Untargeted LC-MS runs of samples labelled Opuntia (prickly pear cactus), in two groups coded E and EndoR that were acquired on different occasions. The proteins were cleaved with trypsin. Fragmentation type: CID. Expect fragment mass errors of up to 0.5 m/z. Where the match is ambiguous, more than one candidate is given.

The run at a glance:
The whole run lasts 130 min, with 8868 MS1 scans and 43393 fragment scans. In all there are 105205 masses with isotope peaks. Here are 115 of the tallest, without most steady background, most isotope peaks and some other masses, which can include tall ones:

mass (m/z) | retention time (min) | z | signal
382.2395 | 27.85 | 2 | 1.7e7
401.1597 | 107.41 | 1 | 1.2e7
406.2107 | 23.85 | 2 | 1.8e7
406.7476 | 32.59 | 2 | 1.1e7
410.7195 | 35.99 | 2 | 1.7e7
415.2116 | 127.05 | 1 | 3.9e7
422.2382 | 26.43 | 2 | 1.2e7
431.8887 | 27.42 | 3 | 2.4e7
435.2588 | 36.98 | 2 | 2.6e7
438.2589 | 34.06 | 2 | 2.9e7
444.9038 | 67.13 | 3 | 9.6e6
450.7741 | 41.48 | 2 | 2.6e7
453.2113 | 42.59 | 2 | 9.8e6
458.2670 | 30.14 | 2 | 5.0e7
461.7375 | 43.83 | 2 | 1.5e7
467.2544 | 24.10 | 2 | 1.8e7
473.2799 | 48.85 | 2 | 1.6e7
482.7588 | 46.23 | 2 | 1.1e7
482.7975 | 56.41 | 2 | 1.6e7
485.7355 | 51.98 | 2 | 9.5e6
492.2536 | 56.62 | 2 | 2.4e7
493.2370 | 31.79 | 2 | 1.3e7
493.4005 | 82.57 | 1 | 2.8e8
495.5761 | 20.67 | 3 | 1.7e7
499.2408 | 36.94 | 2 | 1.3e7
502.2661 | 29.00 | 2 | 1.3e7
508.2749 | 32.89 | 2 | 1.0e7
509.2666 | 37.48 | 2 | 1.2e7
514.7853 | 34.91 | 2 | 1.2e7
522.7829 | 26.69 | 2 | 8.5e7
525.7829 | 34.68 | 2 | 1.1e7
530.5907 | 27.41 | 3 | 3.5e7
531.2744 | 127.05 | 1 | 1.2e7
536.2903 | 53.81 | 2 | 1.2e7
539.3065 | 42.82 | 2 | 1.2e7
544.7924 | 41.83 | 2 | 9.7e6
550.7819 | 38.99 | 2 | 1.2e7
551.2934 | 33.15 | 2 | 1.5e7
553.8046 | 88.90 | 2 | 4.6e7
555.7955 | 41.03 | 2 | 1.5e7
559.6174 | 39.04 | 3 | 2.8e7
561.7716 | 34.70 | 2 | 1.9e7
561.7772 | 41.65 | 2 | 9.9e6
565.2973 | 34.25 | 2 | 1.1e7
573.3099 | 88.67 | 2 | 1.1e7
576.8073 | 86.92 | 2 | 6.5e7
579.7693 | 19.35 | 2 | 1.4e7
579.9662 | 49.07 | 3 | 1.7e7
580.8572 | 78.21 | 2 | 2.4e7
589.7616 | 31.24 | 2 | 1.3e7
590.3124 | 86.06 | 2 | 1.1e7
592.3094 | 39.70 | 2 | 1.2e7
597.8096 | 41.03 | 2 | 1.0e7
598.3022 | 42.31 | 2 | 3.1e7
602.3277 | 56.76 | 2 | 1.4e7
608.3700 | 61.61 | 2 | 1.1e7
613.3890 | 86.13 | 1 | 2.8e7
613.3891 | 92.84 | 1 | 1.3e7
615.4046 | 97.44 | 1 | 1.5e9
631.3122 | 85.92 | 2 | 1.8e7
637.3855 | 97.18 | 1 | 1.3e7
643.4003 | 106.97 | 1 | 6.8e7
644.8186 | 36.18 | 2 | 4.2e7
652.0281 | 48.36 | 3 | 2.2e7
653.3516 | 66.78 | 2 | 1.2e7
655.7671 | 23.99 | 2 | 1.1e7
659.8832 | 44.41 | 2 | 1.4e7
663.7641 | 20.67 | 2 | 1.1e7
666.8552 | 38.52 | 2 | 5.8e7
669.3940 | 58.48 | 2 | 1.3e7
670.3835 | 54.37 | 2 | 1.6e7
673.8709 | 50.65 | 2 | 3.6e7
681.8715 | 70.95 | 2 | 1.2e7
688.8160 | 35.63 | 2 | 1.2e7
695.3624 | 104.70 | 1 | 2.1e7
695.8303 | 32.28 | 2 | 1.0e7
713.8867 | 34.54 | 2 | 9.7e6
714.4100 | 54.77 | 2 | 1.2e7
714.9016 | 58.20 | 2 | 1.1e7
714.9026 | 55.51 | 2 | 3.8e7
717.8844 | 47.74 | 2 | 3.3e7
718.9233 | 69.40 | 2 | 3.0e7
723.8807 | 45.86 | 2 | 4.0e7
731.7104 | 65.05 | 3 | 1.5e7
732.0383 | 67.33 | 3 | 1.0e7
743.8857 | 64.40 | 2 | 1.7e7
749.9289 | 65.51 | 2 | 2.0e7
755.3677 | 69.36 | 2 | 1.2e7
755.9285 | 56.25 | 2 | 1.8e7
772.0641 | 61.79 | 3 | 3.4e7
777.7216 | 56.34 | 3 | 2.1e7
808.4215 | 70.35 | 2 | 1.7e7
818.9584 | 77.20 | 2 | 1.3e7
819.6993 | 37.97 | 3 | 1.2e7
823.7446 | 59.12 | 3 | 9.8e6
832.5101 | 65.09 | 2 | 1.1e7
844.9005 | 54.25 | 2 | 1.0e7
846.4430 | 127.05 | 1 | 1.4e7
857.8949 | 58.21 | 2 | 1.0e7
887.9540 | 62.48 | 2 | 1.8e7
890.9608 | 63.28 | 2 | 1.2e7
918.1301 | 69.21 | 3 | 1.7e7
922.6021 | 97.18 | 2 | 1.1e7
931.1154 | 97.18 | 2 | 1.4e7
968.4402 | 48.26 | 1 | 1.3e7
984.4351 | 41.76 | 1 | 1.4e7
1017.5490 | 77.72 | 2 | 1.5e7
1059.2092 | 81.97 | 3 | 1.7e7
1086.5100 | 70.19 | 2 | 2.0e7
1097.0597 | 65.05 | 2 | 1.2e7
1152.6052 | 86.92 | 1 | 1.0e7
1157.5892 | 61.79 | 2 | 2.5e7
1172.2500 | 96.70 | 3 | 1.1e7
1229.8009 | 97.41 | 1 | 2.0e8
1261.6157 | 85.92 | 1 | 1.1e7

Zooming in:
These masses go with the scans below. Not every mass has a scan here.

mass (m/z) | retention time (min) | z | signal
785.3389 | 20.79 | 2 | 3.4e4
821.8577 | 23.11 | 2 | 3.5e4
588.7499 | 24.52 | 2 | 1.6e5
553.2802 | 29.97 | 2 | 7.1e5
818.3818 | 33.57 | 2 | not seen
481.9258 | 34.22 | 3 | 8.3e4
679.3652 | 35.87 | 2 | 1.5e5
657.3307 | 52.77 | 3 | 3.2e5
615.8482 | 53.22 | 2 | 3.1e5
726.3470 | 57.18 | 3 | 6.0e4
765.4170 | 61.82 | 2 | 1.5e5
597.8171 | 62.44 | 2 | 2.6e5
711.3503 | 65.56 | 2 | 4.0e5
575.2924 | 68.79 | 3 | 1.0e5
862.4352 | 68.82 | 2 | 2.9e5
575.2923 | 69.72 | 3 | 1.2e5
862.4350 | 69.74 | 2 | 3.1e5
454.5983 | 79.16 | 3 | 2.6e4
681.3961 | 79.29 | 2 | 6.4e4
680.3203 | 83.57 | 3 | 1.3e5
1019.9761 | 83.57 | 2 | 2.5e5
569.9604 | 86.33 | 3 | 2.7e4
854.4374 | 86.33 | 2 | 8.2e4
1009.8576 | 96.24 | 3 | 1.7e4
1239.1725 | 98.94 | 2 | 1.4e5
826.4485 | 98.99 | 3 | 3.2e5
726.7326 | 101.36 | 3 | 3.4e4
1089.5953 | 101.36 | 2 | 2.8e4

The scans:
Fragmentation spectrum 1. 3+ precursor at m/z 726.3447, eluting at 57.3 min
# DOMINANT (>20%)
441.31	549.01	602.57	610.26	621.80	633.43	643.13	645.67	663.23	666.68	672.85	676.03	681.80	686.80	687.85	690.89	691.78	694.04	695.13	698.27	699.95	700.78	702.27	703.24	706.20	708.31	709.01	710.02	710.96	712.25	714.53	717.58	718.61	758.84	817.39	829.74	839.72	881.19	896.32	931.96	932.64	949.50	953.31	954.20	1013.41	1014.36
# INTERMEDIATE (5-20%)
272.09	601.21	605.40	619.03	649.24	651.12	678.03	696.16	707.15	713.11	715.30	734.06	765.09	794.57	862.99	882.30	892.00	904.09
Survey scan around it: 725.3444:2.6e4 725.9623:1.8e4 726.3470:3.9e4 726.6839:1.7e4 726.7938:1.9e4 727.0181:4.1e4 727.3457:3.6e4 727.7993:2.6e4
Fragment matches: nothing assigned
Sequence: no peptide assigned

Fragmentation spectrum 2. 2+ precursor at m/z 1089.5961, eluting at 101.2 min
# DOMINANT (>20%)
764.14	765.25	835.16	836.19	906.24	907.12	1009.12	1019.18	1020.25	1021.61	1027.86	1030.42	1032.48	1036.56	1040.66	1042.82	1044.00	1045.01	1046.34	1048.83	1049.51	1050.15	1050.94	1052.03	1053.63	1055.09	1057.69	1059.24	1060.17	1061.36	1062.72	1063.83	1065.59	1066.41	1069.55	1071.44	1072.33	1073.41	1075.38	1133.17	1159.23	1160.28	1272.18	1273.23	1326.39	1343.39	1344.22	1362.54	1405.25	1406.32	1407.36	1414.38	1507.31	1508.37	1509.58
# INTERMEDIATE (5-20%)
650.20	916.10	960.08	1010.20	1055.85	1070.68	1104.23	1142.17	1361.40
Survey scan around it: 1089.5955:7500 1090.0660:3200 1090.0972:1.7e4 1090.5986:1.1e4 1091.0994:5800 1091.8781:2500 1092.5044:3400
Fragment matches: y5 = 650.20; y6 = 764.14; y6 isotope = 765.25; y7 = 835.16; y8 = 906.24; y8 isotope = 907.12; b8-NH3 = 916.10; y9 = 1019.18; b9 = 1046.34; b10 = 1159.23; b10 isotope = 1160.28; b12-NH3 = 1326.39; b12 = 1343.39; b12 isotope = 1344.22; b13 = 1414.38
Sequence: VDQNTLFDLILAANYLNIK, probability 90%

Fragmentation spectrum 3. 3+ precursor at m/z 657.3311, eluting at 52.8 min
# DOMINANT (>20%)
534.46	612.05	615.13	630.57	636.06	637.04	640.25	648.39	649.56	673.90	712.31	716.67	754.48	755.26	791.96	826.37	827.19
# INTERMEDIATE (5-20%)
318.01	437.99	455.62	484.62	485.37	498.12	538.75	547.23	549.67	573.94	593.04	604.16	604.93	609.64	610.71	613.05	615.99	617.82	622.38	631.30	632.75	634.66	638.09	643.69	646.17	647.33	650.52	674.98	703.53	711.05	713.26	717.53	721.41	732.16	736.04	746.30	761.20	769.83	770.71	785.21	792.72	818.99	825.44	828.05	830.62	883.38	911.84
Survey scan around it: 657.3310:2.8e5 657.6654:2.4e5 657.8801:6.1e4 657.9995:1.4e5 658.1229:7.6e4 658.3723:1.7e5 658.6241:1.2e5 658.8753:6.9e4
Fragment matches: b3 = 318.01; y11++ = 534.46; b5 = 547.23; y6-H2O = 622.38; y6 = 640.25; y13++ = 648.39; y14++ = 712.31; y15++ = 769.83; y16++ = 827.19; y17++ = 883.38
Sequence: M[Oxidation]GLNDQDIVALSGGHTLGR, probability 99%

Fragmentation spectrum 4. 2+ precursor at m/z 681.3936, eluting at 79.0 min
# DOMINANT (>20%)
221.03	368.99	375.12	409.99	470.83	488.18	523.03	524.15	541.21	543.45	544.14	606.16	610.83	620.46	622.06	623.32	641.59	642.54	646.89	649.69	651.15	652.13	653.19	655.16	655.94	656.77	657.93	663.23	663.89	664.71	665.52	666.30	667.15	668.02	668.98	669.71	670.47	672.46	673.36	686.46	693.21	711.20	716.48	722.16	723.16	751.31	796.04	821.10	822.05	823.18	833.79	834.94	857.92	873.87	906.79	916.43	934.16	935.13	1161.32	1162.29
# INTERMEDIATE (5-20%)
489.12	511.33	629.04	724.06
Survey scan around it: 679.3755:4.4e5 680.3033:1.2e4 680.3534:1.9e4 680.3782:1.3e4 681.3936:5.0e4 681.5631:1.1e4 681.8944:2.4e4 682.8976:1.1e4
Fragment matches: y3 = 375.12; b5-H2O = 409.99; y4 = 488.18; y4 isotope = 489.12; b6-H2O = 523.03; b6 = 541.21; y5 = 651.15; p-H2O++ = 672.46; b8 = 711.20; y6 = 722.16; y6 isotope = 723.16; y7 = 821.10; y7 isotope = 822.05; y8 = 934.16; y8 isotope = 935.13; y11 = 1161.32; y11 isotope = 1162.29
Sequence: TVGGLIVAYLEAR, probability 99%

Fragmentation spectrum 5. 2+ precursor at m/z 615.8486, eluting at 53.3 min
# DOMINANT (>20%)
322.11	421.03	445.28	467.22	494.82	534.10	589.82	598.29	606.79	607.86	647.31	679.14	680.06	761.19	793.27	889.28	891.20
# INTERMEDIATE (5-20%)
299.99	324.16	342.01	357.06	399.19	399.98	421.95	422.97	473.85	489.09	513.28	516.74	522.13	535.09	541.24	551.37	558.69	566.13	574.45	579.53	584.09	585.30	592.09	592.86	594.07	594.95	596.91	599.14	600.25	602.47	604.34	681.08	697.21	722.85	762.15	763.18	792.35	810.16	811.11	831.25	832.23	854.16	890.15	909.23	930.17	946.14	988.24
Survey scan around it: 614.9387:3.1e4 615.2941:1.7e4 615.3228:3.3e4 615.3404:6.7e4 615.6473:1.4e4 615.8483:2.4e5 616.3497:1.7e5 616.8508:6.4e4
Fragment matches: y2 = 322.11; y5++ or b3-H2O = 324.16; b3 = 342.01; y3 = 421.03; y3 isotope = 421.95; y7++ = 445.28; y8++ = 494.82; y4 = 534.10; y4 isotope = 535.09; y9++ = 551.37; b5-H2O = 566.13; b5 = 584.09; p-H2O++ = 606.79; y5 = 647.31; b6 = 697.21; y6 = 761.19; y6 isotope = 762.15; b7-H2O = 792.35; b7-NH3 = 793.27; y7 = 889.28; y7 isotope = 890.15; y8 = 988.24
Sequence: ELVQNLLVM[Oxidation]R, probability 99%

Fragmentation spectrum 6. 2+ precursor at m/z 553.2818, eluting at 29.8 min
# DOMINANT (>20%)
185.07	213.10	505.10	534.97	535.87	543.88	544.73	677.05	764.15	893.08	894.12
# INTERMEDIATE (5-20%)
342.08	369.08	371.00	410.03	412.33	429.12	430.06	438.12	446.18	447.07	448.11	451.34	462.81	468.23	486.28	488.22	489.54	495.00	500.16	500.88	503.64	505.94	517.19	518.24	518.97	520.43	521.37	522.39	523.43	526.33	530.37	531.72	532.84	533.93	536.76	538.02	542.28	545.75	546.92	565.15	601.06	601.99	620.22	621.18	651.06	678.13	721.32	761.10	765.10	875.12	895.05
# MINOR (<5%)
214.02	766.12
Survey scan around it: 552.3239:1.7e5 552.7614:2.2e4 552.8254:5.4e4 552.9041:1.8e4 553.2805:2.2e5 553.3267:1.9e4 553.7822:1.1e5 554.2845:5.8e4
Fragment matches: a2 = 185.07; b2 = 213.10; b3 = 342.08; b4 = 429.12; y8++ = 447.07; b5 = 486.28; y4-NH3 = 488.22; y9++ = 503.64; y4 = 505.10; y4 isotope = 505.94; p-H2O++ = 543.88; b6 = 601.06; y5 = 620.22; y6 = 677.05; y6 isotope = 678.13; y7 = 764.15; y7 isotope = 765.10; y8-H2O = 875.12; y8 = 893.08; y8 isotope = 894.12
Sequence: VLESGDPNFK, probability 99%

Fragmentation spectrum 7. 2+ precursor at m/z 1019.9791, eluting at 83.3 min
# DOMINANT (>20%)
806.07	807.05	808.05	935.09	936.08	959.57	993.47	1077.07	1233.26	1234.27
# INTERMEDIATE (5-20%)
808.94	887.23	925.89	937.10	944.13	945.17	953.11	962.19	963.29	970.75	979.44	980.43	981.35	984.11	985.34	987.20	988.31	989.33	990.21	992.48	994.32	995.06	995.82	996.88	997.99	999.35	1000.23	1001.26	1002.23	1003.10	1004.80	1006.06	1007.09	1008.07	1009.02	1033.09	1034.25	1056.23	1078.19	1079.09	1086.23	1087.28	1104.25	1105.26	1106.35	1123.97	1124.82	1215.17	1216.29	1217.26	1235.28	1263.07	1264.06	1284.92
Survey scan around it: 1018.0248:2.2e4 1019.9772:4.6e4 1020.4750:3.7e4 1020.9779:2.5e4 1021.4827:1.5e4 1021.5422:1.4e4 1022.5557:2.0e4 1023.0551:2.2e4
Fragment matches: y6 = 806.07; y6 isotope = 807.05; y7 = 935.09; y7 isotope = 936.08; b8 = 962.19; y8 = 1006.06; y8 isotope = 1007.09; y9 = 1077.07; y9 isotope = 1078.19; b10-H2O = 1086.23; b10-H2O isotope = 1087.28; b10 = 1104.25; b10 isotope = 1105.26; b11 = 1233.26; b11 isotope = 1234.27
Sequence: DVVTFLTWAAEPEM[Oxidation]EER, probability 80% / none of these, probability 20%

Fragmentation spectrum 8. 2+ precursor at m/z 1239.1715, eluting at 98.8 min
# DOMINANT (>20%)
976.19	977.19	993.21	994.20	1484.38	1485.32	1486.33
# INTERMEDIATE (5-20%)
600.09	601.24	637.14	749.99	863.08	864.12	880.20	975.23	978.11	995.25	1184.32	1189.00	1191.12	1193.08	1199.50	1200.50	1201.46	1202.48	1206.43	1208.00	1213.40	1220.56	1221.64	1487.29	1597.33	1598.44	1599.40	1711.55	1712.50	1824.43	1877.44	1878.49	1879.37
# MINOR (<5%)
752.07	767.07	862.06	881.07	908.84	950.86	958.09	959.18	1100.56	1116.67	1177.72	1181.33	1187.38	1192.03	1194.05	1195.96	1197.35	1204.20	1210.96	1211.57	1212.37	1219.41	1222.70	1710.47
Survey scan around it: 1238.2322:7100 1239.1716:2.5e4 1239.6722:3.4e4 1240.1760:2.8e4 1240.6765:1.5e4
Fragment matches: y5 = 600.09; y5 isotope = 601.24; b6-NH3 = 637.14; b7-NH3 = 749.99; b7 = 767.07; b8-H2O = 862.06; b8-NH3 = 863.08; b8-NH3 isotope = 864.12; b8 = 880.20; b8 isotope = 881.07; y8 or b9-H2O = 975.23; b9-NH3 = 976.19; b9-NH3 isotope = 977.19; b9 = 993.21; b9 isotope = 994.20; y10-NH3 = 1184.32; y10 = 1201.46; b11 = 1219.41; y13 = 1484.38
Sequence: GYNYGVILIPEGLIDFIPEVQK, probability 90%

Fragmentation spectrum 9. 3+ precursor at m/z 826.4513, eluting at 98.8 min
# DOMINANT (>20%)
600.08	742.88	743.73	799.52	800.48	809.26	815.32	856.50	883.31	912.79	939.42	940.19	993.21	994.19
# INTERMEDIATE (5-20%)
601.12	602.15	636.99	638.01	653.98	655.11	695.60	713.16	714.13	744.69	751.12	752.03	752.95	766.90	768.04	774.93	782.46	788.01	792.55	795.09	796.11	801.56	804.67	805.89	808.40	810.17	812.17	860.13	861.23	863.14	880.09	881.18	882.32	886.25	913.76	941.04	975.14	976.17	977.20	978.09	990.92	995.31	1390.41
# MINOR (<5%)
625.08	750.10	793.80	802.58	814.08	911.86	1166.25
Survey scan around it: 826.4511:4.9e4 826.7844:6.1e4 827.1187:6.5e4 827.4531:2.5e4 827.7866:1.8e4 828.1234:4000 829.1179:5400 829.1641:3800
Same neutral mass as scan 8, at another charge and at about the same time. The peaks in common include that scan's b7, b8, b9 and y5.
Fragment matches: y5 = 600.08; y5 isotope = 601.12; b6-NH3 = 636.99; b6 = 653.98; b6 isotope = 655.11; b13++ = 695.60; y6 = 713.16; y13++ = 742.88; b7-NH3 = 750.10; b7 = 766.90; b7 isotope = 768.04; y14++ = 799.52; b15++ = 809.26; y7 = 860.13; y7 isotope = 861.23; b8-NH3 = 863.14; b8 = 880.09; y16++ = 912.79; b17++ = 939.42; y8 = 975.14; b9-NH3 = 976.17; b9 = 993.21
Sequence: GYNYGVILIPEGLIDFIPEVQK, probability 90%

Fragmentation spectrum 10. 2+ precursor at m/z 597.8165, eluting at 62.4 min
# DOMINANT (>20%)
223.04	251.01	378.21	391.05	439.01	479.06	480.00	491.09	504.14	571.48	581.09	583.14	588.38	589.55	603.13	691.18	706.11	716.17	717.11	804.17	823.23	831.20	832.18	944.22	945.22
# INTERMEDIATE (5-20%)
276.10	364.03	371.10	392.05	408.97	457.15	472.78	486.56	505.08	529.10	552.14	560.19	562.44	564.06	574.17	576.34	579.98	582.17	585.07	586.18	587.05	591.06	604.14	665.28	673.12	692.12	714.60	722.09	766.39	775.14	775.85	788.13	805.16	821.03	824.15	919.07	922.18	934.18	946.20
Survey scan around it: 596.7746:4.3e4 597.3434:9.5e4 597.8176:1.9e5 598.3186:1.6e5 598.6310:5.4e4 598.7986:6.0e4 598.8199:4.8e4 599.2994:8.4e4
Fragment matches: a2 = 223.04; b2 = 251.01; y2 = 276.10; b3 = 364.03; y3 = 391.05; y3 isotope = 392.05; y8++ = 472.78; b4 = 479.06; y4 = 504.14; y4 isotope = 505.08; b5-H2O = 574.17; p-H2O++ = 588.38; y5 = 603.13; b6-H2O = 673.12; b6 = 691.18; b6 isotope = 692.12; y6 = 716.17; b7 = 804.17; b7 isotope = 805.16; y7 = 831.20; y7 isotope = 832.18; y8 = 944.22; y8 isotope = 945.22
Sequence: SYLDLVIDEK, probability 99%

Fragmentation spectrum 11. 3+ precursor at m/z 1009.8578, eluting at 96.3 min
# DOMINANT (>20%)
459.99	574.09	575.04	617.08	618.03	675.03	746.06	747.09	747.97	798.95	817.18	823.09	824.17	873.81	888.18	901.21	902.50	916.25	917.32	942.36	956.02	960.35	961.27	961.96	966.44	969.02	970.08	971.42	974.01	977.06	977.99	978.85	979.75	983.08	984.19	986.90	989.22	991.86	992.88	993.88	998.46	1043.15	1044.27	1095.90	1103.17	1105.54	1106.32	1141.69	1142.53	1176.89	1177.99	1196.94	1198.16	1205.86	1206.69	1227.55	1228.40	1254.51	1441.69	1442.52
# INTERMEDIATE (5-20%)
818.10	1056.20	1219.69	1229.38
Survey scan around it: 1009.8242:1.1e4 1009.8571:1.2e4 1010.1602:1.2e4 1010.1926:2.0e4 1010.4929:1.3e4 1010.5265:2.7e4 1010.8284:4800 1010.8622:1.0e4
Fragment matches: y4 = 459.99; y5 = 574.09; b5 = 617.08; b5 isotope = 618.03; y6 = 675.03; y7 = 746.06; y7 isotope = 747.09; b16++ = 798.95; y8 = 817.18; y8 isotope = 818.10; b8 = 888.18; y9 = 916.25; b19++ = 942.36; b20++ = 991.86; b21++ = 1056.20; b22++ = 1106.32; b23++ = 1141.69; b24++ = 1176.89; y25++ = 1205.86; b25++ = 1227.55; y26-H2O++ = 1254.51
Sequence: FLQLDPSSPGSLGIAISEAVEVAATNPDTK, probability 90%

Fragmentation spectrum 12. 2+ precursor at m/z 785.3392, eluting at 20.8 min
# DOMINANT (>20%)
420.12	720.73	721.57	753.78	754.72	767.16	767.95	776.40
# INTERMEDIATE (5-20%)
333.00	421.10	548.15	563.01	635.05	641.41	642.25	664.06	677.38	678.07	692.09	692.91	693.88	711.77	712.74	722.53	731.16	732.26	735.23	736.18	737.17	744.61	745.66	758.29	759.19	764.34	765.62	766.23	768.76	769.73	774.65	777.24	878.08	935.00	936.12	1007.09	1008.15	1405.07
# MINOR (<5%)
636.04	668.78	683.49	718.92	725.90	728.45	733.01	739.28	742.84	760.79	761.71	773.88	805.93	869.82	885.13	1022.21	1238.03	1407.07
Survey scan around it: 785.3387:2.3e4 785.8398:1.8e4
Fragment matches: y3 = 333.00; y4 = 420.12; y4 isotope = 421.10; y5 = 548.15; b5 = 563.01; y6 = 635.05; y6 isotope = 636.04; a6 = 664.06; y12++ = 677.38; b6 = 692.09; y13++ = 720.73; p-H2O++ = 776.40; y8 = 878.08; b8 = 935.00; y9 = 1007.09; y9 isotope = 1008.15; b9 = 1022.21
Sequence: [Acetyl]-SSAQM[Oxidation]EDQSQSSVK, probability 99%

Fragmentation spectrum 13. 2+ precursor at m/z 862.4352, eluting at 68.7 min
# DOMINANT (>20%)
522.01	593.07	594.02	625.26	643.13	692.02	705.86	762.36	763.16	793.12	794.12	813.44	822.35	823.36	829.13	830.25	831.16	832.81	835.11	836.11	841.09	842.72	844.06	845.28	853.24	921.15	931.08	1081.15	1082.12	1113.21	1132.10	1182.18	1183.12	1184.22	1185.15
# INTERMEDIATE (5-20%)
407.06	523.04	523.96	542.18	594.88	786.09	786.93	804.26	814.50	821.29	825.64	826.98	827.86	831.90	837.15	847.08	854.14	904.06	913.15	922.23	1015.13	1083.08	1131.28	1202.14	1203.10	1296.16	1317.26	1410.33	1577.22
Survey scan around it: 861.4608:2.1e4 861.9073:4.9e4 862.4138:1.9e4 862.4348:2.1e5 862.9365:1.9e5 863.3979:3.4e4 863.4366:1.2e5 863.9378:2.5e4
Fragment matches: y3 = 407.06; y4 = 522.01; y4 isotope = 523.04; b5 = 542.18; y5 = 593.07; y5 isotope = 594.02; b6-H2O = 625.26; b6 = 643.13; y6 = 692.02; y12++ = 705.86; y13++ = 762.36; y7 = 793.12; p-H2O++ = 853.24; b8-H2O = 913.15; y8 = 921.15; y8 isotope = 922.23; b8 = 931.08; b9-NH3 = 1015.13; y9 = 1081.15; b10-H2O = 1113.21; b10 = 1131.28; y10 = 1182.18; y10 isotope = 1183.12; b11 = 1202.14; b12 = 1317.26; y12 = 1410.33
Sequence: SLLDLTC[Carbamidomethyl]QTVADM[Oxidation]IK, probability 99%

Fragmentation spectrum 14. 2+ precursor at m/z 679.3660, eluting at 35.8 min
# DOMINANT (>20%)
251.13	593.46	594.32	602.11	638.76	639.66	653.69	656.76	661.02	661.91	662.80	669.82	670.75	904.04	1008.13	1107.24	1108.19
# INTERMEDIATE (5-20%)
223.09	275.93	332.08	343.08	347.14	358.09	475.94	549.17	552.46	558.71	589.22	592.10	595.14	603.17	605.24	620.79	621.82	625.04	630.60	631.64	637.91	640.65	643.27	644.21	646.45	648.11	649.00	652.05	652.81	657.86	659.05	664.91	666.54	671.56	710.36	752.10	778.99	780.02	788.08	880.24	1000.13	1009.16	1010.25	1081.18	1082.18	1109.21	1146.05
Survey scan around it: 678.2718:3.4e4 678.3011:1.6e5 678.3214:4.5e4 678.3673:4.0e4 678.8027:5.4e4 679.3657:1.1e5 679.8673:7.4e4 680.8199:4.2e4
Fragment matches: b2 = 251.13; y2 = 275.93; b3-H2O = 332.08; y3 = 347.14; y4 = 475.94; y5 = 589.22; y6 = 752.10; y7 = 880.24; y8 = 1008.13; y8 isotope = 1009.16; y9 = 1107.24; y9 isotope = 1108.19
Sequence: HLVQQYLEATR, probability 99%

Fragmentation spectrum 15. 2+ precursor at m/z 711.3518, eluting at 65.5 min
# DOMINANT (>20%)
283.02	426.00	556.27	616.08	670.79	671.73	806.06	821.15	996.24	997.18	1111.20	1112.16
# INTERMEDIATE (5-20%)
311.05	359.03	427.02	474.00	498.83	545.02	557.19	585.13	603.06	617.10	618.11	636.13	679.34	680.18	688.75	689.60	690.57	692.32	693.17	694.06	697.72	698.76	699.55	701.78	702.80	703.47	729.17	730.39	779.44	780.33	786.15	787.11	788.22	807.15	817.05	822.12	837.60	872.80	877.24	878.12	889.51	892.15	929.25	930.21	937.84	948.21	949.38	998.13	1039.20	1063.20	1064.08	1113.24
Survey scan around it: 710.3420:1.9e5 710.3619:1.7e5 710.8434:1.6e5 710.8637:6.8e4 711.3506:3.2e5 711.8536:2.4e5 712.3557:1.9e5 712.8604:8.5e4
Fragment matches: a2 = 283.02; b2 = 311.05; y3 = 359.03; b3 = 426.00; b3 isotope = 427.02; y4 = 474.00; y10++ = 498.83; y5 = 545.02; y11++ = 556.27; y6 = 616.08; y6 isotope = 617.10; b5 = 636.13; b6 = 693.17; y7 = 729.17; y8 = 786.15; y8 isotope = 787.11; b7 = 806.06; b8 = 877.24; b9 = 948.21; y10 = 996.24; y10 isotope = 997.18; b10 = 1063.20; b10 isotope = 1064.08; y11 = 1111.20; y11 isotope = 1112.16
Sequence: YFDPLGLAADPDK, probability 99%

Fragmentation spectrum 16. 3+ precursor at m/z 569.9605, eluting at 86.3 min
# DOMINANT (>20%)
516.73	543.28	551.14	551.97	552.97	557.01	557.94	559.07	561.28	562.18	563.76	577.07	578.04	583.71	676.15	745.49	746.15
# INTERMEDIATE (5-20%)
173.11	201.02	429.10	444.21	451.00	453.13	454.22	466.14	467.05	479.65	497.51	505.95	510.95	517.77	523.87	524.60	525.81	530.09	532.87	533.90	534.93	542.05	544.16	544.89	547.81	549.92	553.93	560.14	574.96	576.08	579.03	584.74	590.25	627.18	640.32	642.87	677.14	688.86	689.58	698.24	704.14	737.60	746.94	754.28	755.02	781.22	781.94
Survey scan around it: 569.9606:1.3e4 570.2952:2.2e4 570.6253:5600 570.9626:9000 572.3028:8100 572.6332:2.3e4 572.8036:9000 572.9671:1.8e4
Compared with scan 13, this peptide measures about 16.00 Da lighter. Recurring here: that scan's b5. Shifted by that mass, divided by the ion's charge: scan 13's y4 to 505.95, y5 to 577.07, y6 to 676.15, y13++ to 754.28.
Fragment matches: a2 = 173.11; b2 = 201.02; b4 = 429.10; y8++ = 453.13; b8++ = 466.14; y4 = 505.95; b9++ = 516.73; b5 = 542.05; b10-H2O++ = 557.01; y5 = 577.07; y5 isotope = 578.04; y10++ = 583.71; y11++ = 640.32; y6 = 676.15; y6 isotope = 677.14; y13++ = 754.28; b14++ = 781.22
Sequence: SLLDLTC[Carbamidomethyl]QTVADMIK, probability 99%

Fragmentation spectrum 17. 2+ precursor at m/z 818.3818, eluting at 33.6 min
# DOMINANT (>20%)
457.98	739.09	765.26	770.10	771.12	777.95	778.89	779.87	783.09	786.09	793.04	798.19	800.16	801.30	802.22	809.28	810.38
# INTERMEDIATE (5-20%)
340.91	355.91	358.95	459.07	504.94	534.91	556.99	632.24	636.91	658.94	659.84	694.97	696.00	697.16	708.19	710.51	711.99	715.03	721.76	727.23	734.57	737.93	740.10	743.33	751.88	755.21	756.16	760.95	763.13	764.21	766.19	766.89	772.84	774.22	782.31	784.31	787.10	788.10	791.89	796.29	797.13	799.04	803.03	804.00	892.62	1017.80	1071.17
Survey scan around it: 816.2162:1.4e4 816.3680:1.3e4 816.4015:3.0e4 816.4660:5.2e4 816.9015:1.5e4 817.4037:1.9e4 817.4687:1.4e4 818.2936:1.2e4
Fragment matches: nothing assigned
Sequence: not identified

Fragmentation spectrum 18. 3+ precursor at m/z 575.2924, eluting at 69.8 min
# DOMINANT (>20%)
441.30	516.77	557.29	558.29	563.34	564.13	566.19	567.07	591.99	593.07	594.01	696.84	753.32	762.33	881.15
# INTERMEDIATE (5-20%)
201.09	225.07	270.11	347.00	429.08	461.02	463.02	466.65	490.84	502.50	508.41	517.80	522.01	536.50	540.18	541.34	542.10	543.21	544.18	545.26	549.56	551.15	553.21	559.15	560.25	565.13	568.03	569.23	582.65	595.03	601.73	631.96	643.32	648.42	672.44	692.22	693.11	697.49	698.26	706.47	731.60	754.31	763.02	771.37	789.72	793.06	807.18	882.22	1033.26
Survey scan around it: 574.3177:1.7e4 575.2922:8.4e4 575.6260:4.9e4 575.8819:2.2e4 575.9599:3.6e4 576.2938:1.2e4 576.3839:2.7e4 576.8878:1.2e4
The same neutral mass as scan 13, at another charge. Recurring here: scan 13's b6, y6 and y13++.
Fragment matches: b2 = 201.09; b4 = 429.08; b9++ = 516.77; y9++ = 541.34; b10-H2O++ = 557.29; b10++ = 566.19; y10++ = 591.99; y5 or b11-H2O++ = 593.07; b11++ = 601.73; b6 = 643.32; y11++ = 648.42; y6 = 692.22; y13++ = 762.33
Sequence: SLLDLTC[Carbamidomethyl]QTVADM[Oxidation]IK, probability 99%

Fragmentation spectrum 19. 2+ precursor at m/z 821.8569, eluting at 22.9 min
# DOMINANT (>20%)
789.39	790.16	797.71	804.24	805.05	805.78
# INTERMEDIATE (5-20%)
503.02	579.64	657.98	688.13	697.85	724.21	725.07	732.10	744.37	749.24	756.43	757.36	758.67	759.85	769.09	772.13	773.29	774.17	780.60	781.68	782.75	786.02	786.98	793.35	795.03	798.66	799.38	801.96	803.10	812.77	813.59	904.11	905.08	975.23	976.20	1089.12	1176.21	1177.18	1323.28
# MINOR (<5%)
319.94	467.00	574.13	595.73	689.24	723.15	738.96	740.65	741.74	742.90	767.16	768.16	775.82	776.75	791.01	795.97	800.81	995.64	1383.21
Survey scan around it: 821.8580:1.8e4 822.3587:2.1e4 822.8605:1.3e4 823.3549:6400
Fragment matches: b3 = 319.94; b4 = 467.00; y4 = 503.02; y5 = 574.13; y6 = 688.13; y6 isotope = 689.24; b7 = 738.96; y7-NH3 = 786.02; y7 = 803.10; p-H2O++ = 812.77; p-NH3++ = 813.59; y8 = 904.11; y8 isotope = 905.08; y9 = 975.23; y9 isotope = 976.20; y11 = 1176.21; y11 isotope = 1177.18; y12 = 1323.28; b13 = 1383.21
Sequence: M[Oxidation]TAM[Oxidation]SNATDNANELK, probability 99%

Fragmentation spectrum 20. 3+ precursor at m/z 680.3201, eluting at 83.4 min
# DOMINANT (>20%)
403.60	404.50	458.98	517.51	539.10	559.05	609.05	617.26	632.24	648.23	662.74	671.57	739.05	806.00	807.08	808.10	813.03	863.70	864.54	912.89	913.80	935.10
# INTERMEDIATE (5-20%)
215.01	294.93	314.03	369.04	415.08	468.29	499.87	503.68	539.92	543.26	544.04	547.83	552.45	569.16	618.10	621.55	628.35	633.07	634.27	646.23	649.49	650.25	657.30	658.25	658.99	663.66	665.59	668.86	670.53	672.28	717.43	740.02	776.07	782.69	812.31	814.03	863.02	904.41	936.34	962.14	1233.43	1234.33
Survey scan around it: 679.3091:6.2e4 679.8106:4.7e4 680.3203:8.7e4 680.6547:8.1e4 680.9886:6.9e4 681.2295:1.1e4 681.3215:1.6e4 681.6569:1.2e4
Fragment matches: b2 = 215.01; b3 = 314.03; y6++ = 403.60; b4 or y3-H2O = 415.08; y7++ = 468.29; y8++ = 503.68; b9++ = 517.51; y9++ = 539.10; b11++ = 617.26; y10++ = 632.24; y6 = 806.00; y6 isotope = 807.08; y13++ = 813.03; y14++ = 863.70; y15++ = 912.89; b11 = 1233.43
Sequence: DVVTFLTWAAEPEM[Oxidation]EER, probability 99%

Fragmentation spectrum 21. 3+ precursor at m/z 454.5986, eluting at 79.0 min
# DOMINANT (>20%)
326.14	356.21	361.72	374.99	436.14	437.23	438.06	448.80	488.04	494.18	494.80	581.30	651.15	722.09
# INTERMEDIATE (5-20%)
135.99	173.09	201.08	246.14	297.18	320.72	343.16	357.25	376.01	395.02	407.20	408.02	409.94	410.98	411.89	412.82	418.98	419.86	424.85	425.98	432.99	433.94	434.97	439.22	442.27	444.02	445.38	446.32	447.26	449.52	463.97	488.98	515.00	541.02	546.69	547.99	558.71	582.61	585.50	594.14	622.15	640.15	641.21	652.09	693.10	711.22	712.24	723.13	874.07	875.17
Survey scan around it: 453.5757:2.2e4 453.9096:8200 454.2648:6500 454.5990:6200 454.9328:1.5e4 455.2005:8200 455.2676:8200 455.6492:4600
Same neutral mass as scan 4, at another charge and at about the same time. The peaks in common include scan 4's b6, b8, y3, y4, y5 and y6.
Fragment matches: imm(Y) = 135.99; a2 = 173.09; b2 = 201.08; y2 = 246.14; b7++ = 320.72; y5++ = 326.14; b8++ = 356.21; y6++ = 361.72; y3 = 374.99; y3 isotope = 376.01; y7++ = 410.98; b9++ = 438.06; p-H2O+++ = 448.80; y4 = 488.04; y4 isotope = 488.98; b10++ = 494.18; b6 = 541.02; b11++ = 558.71; y11++ = 581.30; b12++ = 594.14; b7 = 640.15; y5 = 651.15; y5 isotope = 652.09; b8 = 711.22; y6 = 722.09; y6 isotope = 723.13
Sequence: TVGGLIVAYLEAR, probability 99%

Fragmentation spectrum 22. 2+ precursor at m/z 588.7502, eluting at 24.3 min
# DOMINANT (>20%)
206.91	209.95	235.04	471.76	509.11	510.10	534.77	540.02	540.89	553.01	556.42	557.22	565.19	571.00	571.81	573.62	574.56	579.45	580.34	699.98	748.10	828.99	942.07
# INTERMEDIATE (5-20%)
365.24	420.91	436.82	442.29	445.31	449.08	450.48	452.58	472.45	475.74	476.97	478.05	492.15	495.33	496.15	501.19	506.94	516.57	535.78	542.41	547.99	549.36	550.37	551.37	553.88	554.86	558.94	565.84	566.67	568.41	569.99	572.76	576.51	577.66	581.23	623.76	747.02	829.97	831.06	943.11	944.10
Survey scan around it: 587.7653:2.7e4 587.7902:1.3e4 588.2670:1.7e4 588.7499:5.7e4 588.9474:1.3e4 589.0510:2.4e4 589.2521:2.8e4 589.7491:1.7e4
Fragment matches: a2 = 206.91; b2 = 235.04; a4 = 449.08; y8++ = 471.76; b4 = 476.97; y9++ = 506.94; y5 = 553.01; y5 isotope = 553.88; p-H2O++ = 579.45; y6 = 699.98; y7 = 828.99; y7 isotope = 829.97; y8 = 942.07
Sequence: YALEM[Oxidation]GDM[Oxidation]SK, probability 99%

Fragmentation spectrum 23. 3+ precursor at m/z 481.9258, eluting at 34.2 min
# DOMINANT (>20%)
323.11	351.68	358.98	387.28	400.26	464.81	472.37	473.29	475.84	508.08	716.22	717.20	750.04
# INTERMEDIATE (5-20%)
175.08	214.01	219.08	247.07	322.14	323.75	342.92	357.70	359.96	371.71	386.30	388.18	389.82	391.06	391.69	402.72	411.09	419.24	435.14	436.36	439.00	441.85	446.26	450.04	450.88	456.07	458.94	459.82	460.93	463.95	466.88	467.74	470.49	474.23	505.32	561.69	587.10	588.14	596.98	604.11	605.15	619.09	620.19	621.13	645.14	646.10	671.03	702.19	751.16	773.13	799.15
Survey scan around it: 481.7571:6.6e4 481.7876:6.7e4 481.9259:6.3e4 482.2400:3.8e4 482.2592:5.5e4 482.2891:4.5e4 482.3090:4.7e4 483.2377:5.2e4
Fragment matches: y1 = 175.08; y2 = 322.14; y5++ = 323.11; y6++ = 351.68; b7++ = 371.71; y7++ = 387.28; b8++ = 400.26; y3 = 435.14; b10++ = 505.32
Sequence: QKADEVAGPLLM[Oxidation]R, probability 65% / QKADEVAGPLIM[Oxidation]R, probability 30%
Leucine and isoleucine cannot be told apart here.

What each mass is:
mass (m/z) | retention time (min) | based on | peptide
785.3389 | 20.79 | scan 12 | [Acetyl]-SSAQM[Oxidation]EDQSQSSVK
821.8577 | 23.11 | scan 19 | M[Oxidation]TAM[Oxidation]SNATDNANELK
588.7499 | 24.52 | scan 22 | YALEM[Oxidation]GDM[Oxidation]SK
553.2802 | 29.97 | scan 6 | VLESGDPNFK
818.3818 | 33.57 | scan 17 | unlabelled
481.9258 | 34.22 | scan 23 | QKADEVAGPLLM[Oxidation]R (I or L uncertain)
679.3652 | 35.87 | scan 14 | HLVQQYLEATR
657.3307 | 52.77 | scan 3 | M[Oxidation]GLNDQDIVALSGGHTLGR
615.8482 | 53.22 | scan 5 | ELVQNLLVM[Oxidation]R
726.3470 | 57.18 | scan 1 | unlabelled
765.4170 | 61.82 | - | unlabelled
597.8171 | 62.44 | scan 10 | SYLDLVIDEK
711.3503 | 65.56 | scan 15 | YFDPLGLAADPDK
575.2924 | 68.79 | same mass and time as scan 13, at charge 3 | SLLDLTC[Carbamidomethyl]QTVADM[Oxidation]IK
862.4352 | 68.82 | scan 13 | SLLDLTC[Carbamidomethyl]QTVADM[Oxidation]IK
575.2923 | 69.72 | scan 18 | SLLDLTC[Carbamidomethyl]QTVADM[Oxidation]IK
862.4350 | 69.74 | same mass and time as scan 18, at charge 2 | SLLDLTC[Carbamidomethyl]QTVADM[Oxidation]IK
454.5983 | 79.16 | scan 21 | TVGGLIVAYLEAR
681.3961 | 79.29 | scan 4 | TVGGLIVAYLEAR
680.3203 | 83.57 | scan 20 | DVVTFLTWAAEPEM[Oxidation]EER
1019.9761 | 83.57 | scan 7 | DVVTFLTWAAEPEM[Oxidation]EER (uncertain)
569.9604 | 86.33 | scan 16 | SLLDLTC[Carbamidomethyl]QTVADMIK
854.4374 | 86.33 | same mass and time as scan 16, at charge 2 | SLLDLTC[Carbamidomethyl]QTVADMIK
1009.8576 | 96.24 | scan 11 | FLQLDPSSPGSLGIAISEAVEVAATNPDTK
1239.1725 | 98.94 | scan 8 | GYNYGVILIPEGLIDFIPEVQK
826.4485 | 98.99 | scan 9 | GYNYGVILIPEGLIDFIPEVQK
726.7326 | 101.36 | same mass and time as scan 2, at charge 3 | VDQNTLFDLILAANYLNIK
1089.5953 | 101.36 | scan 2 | VDQNTLFDLILAANYLNIK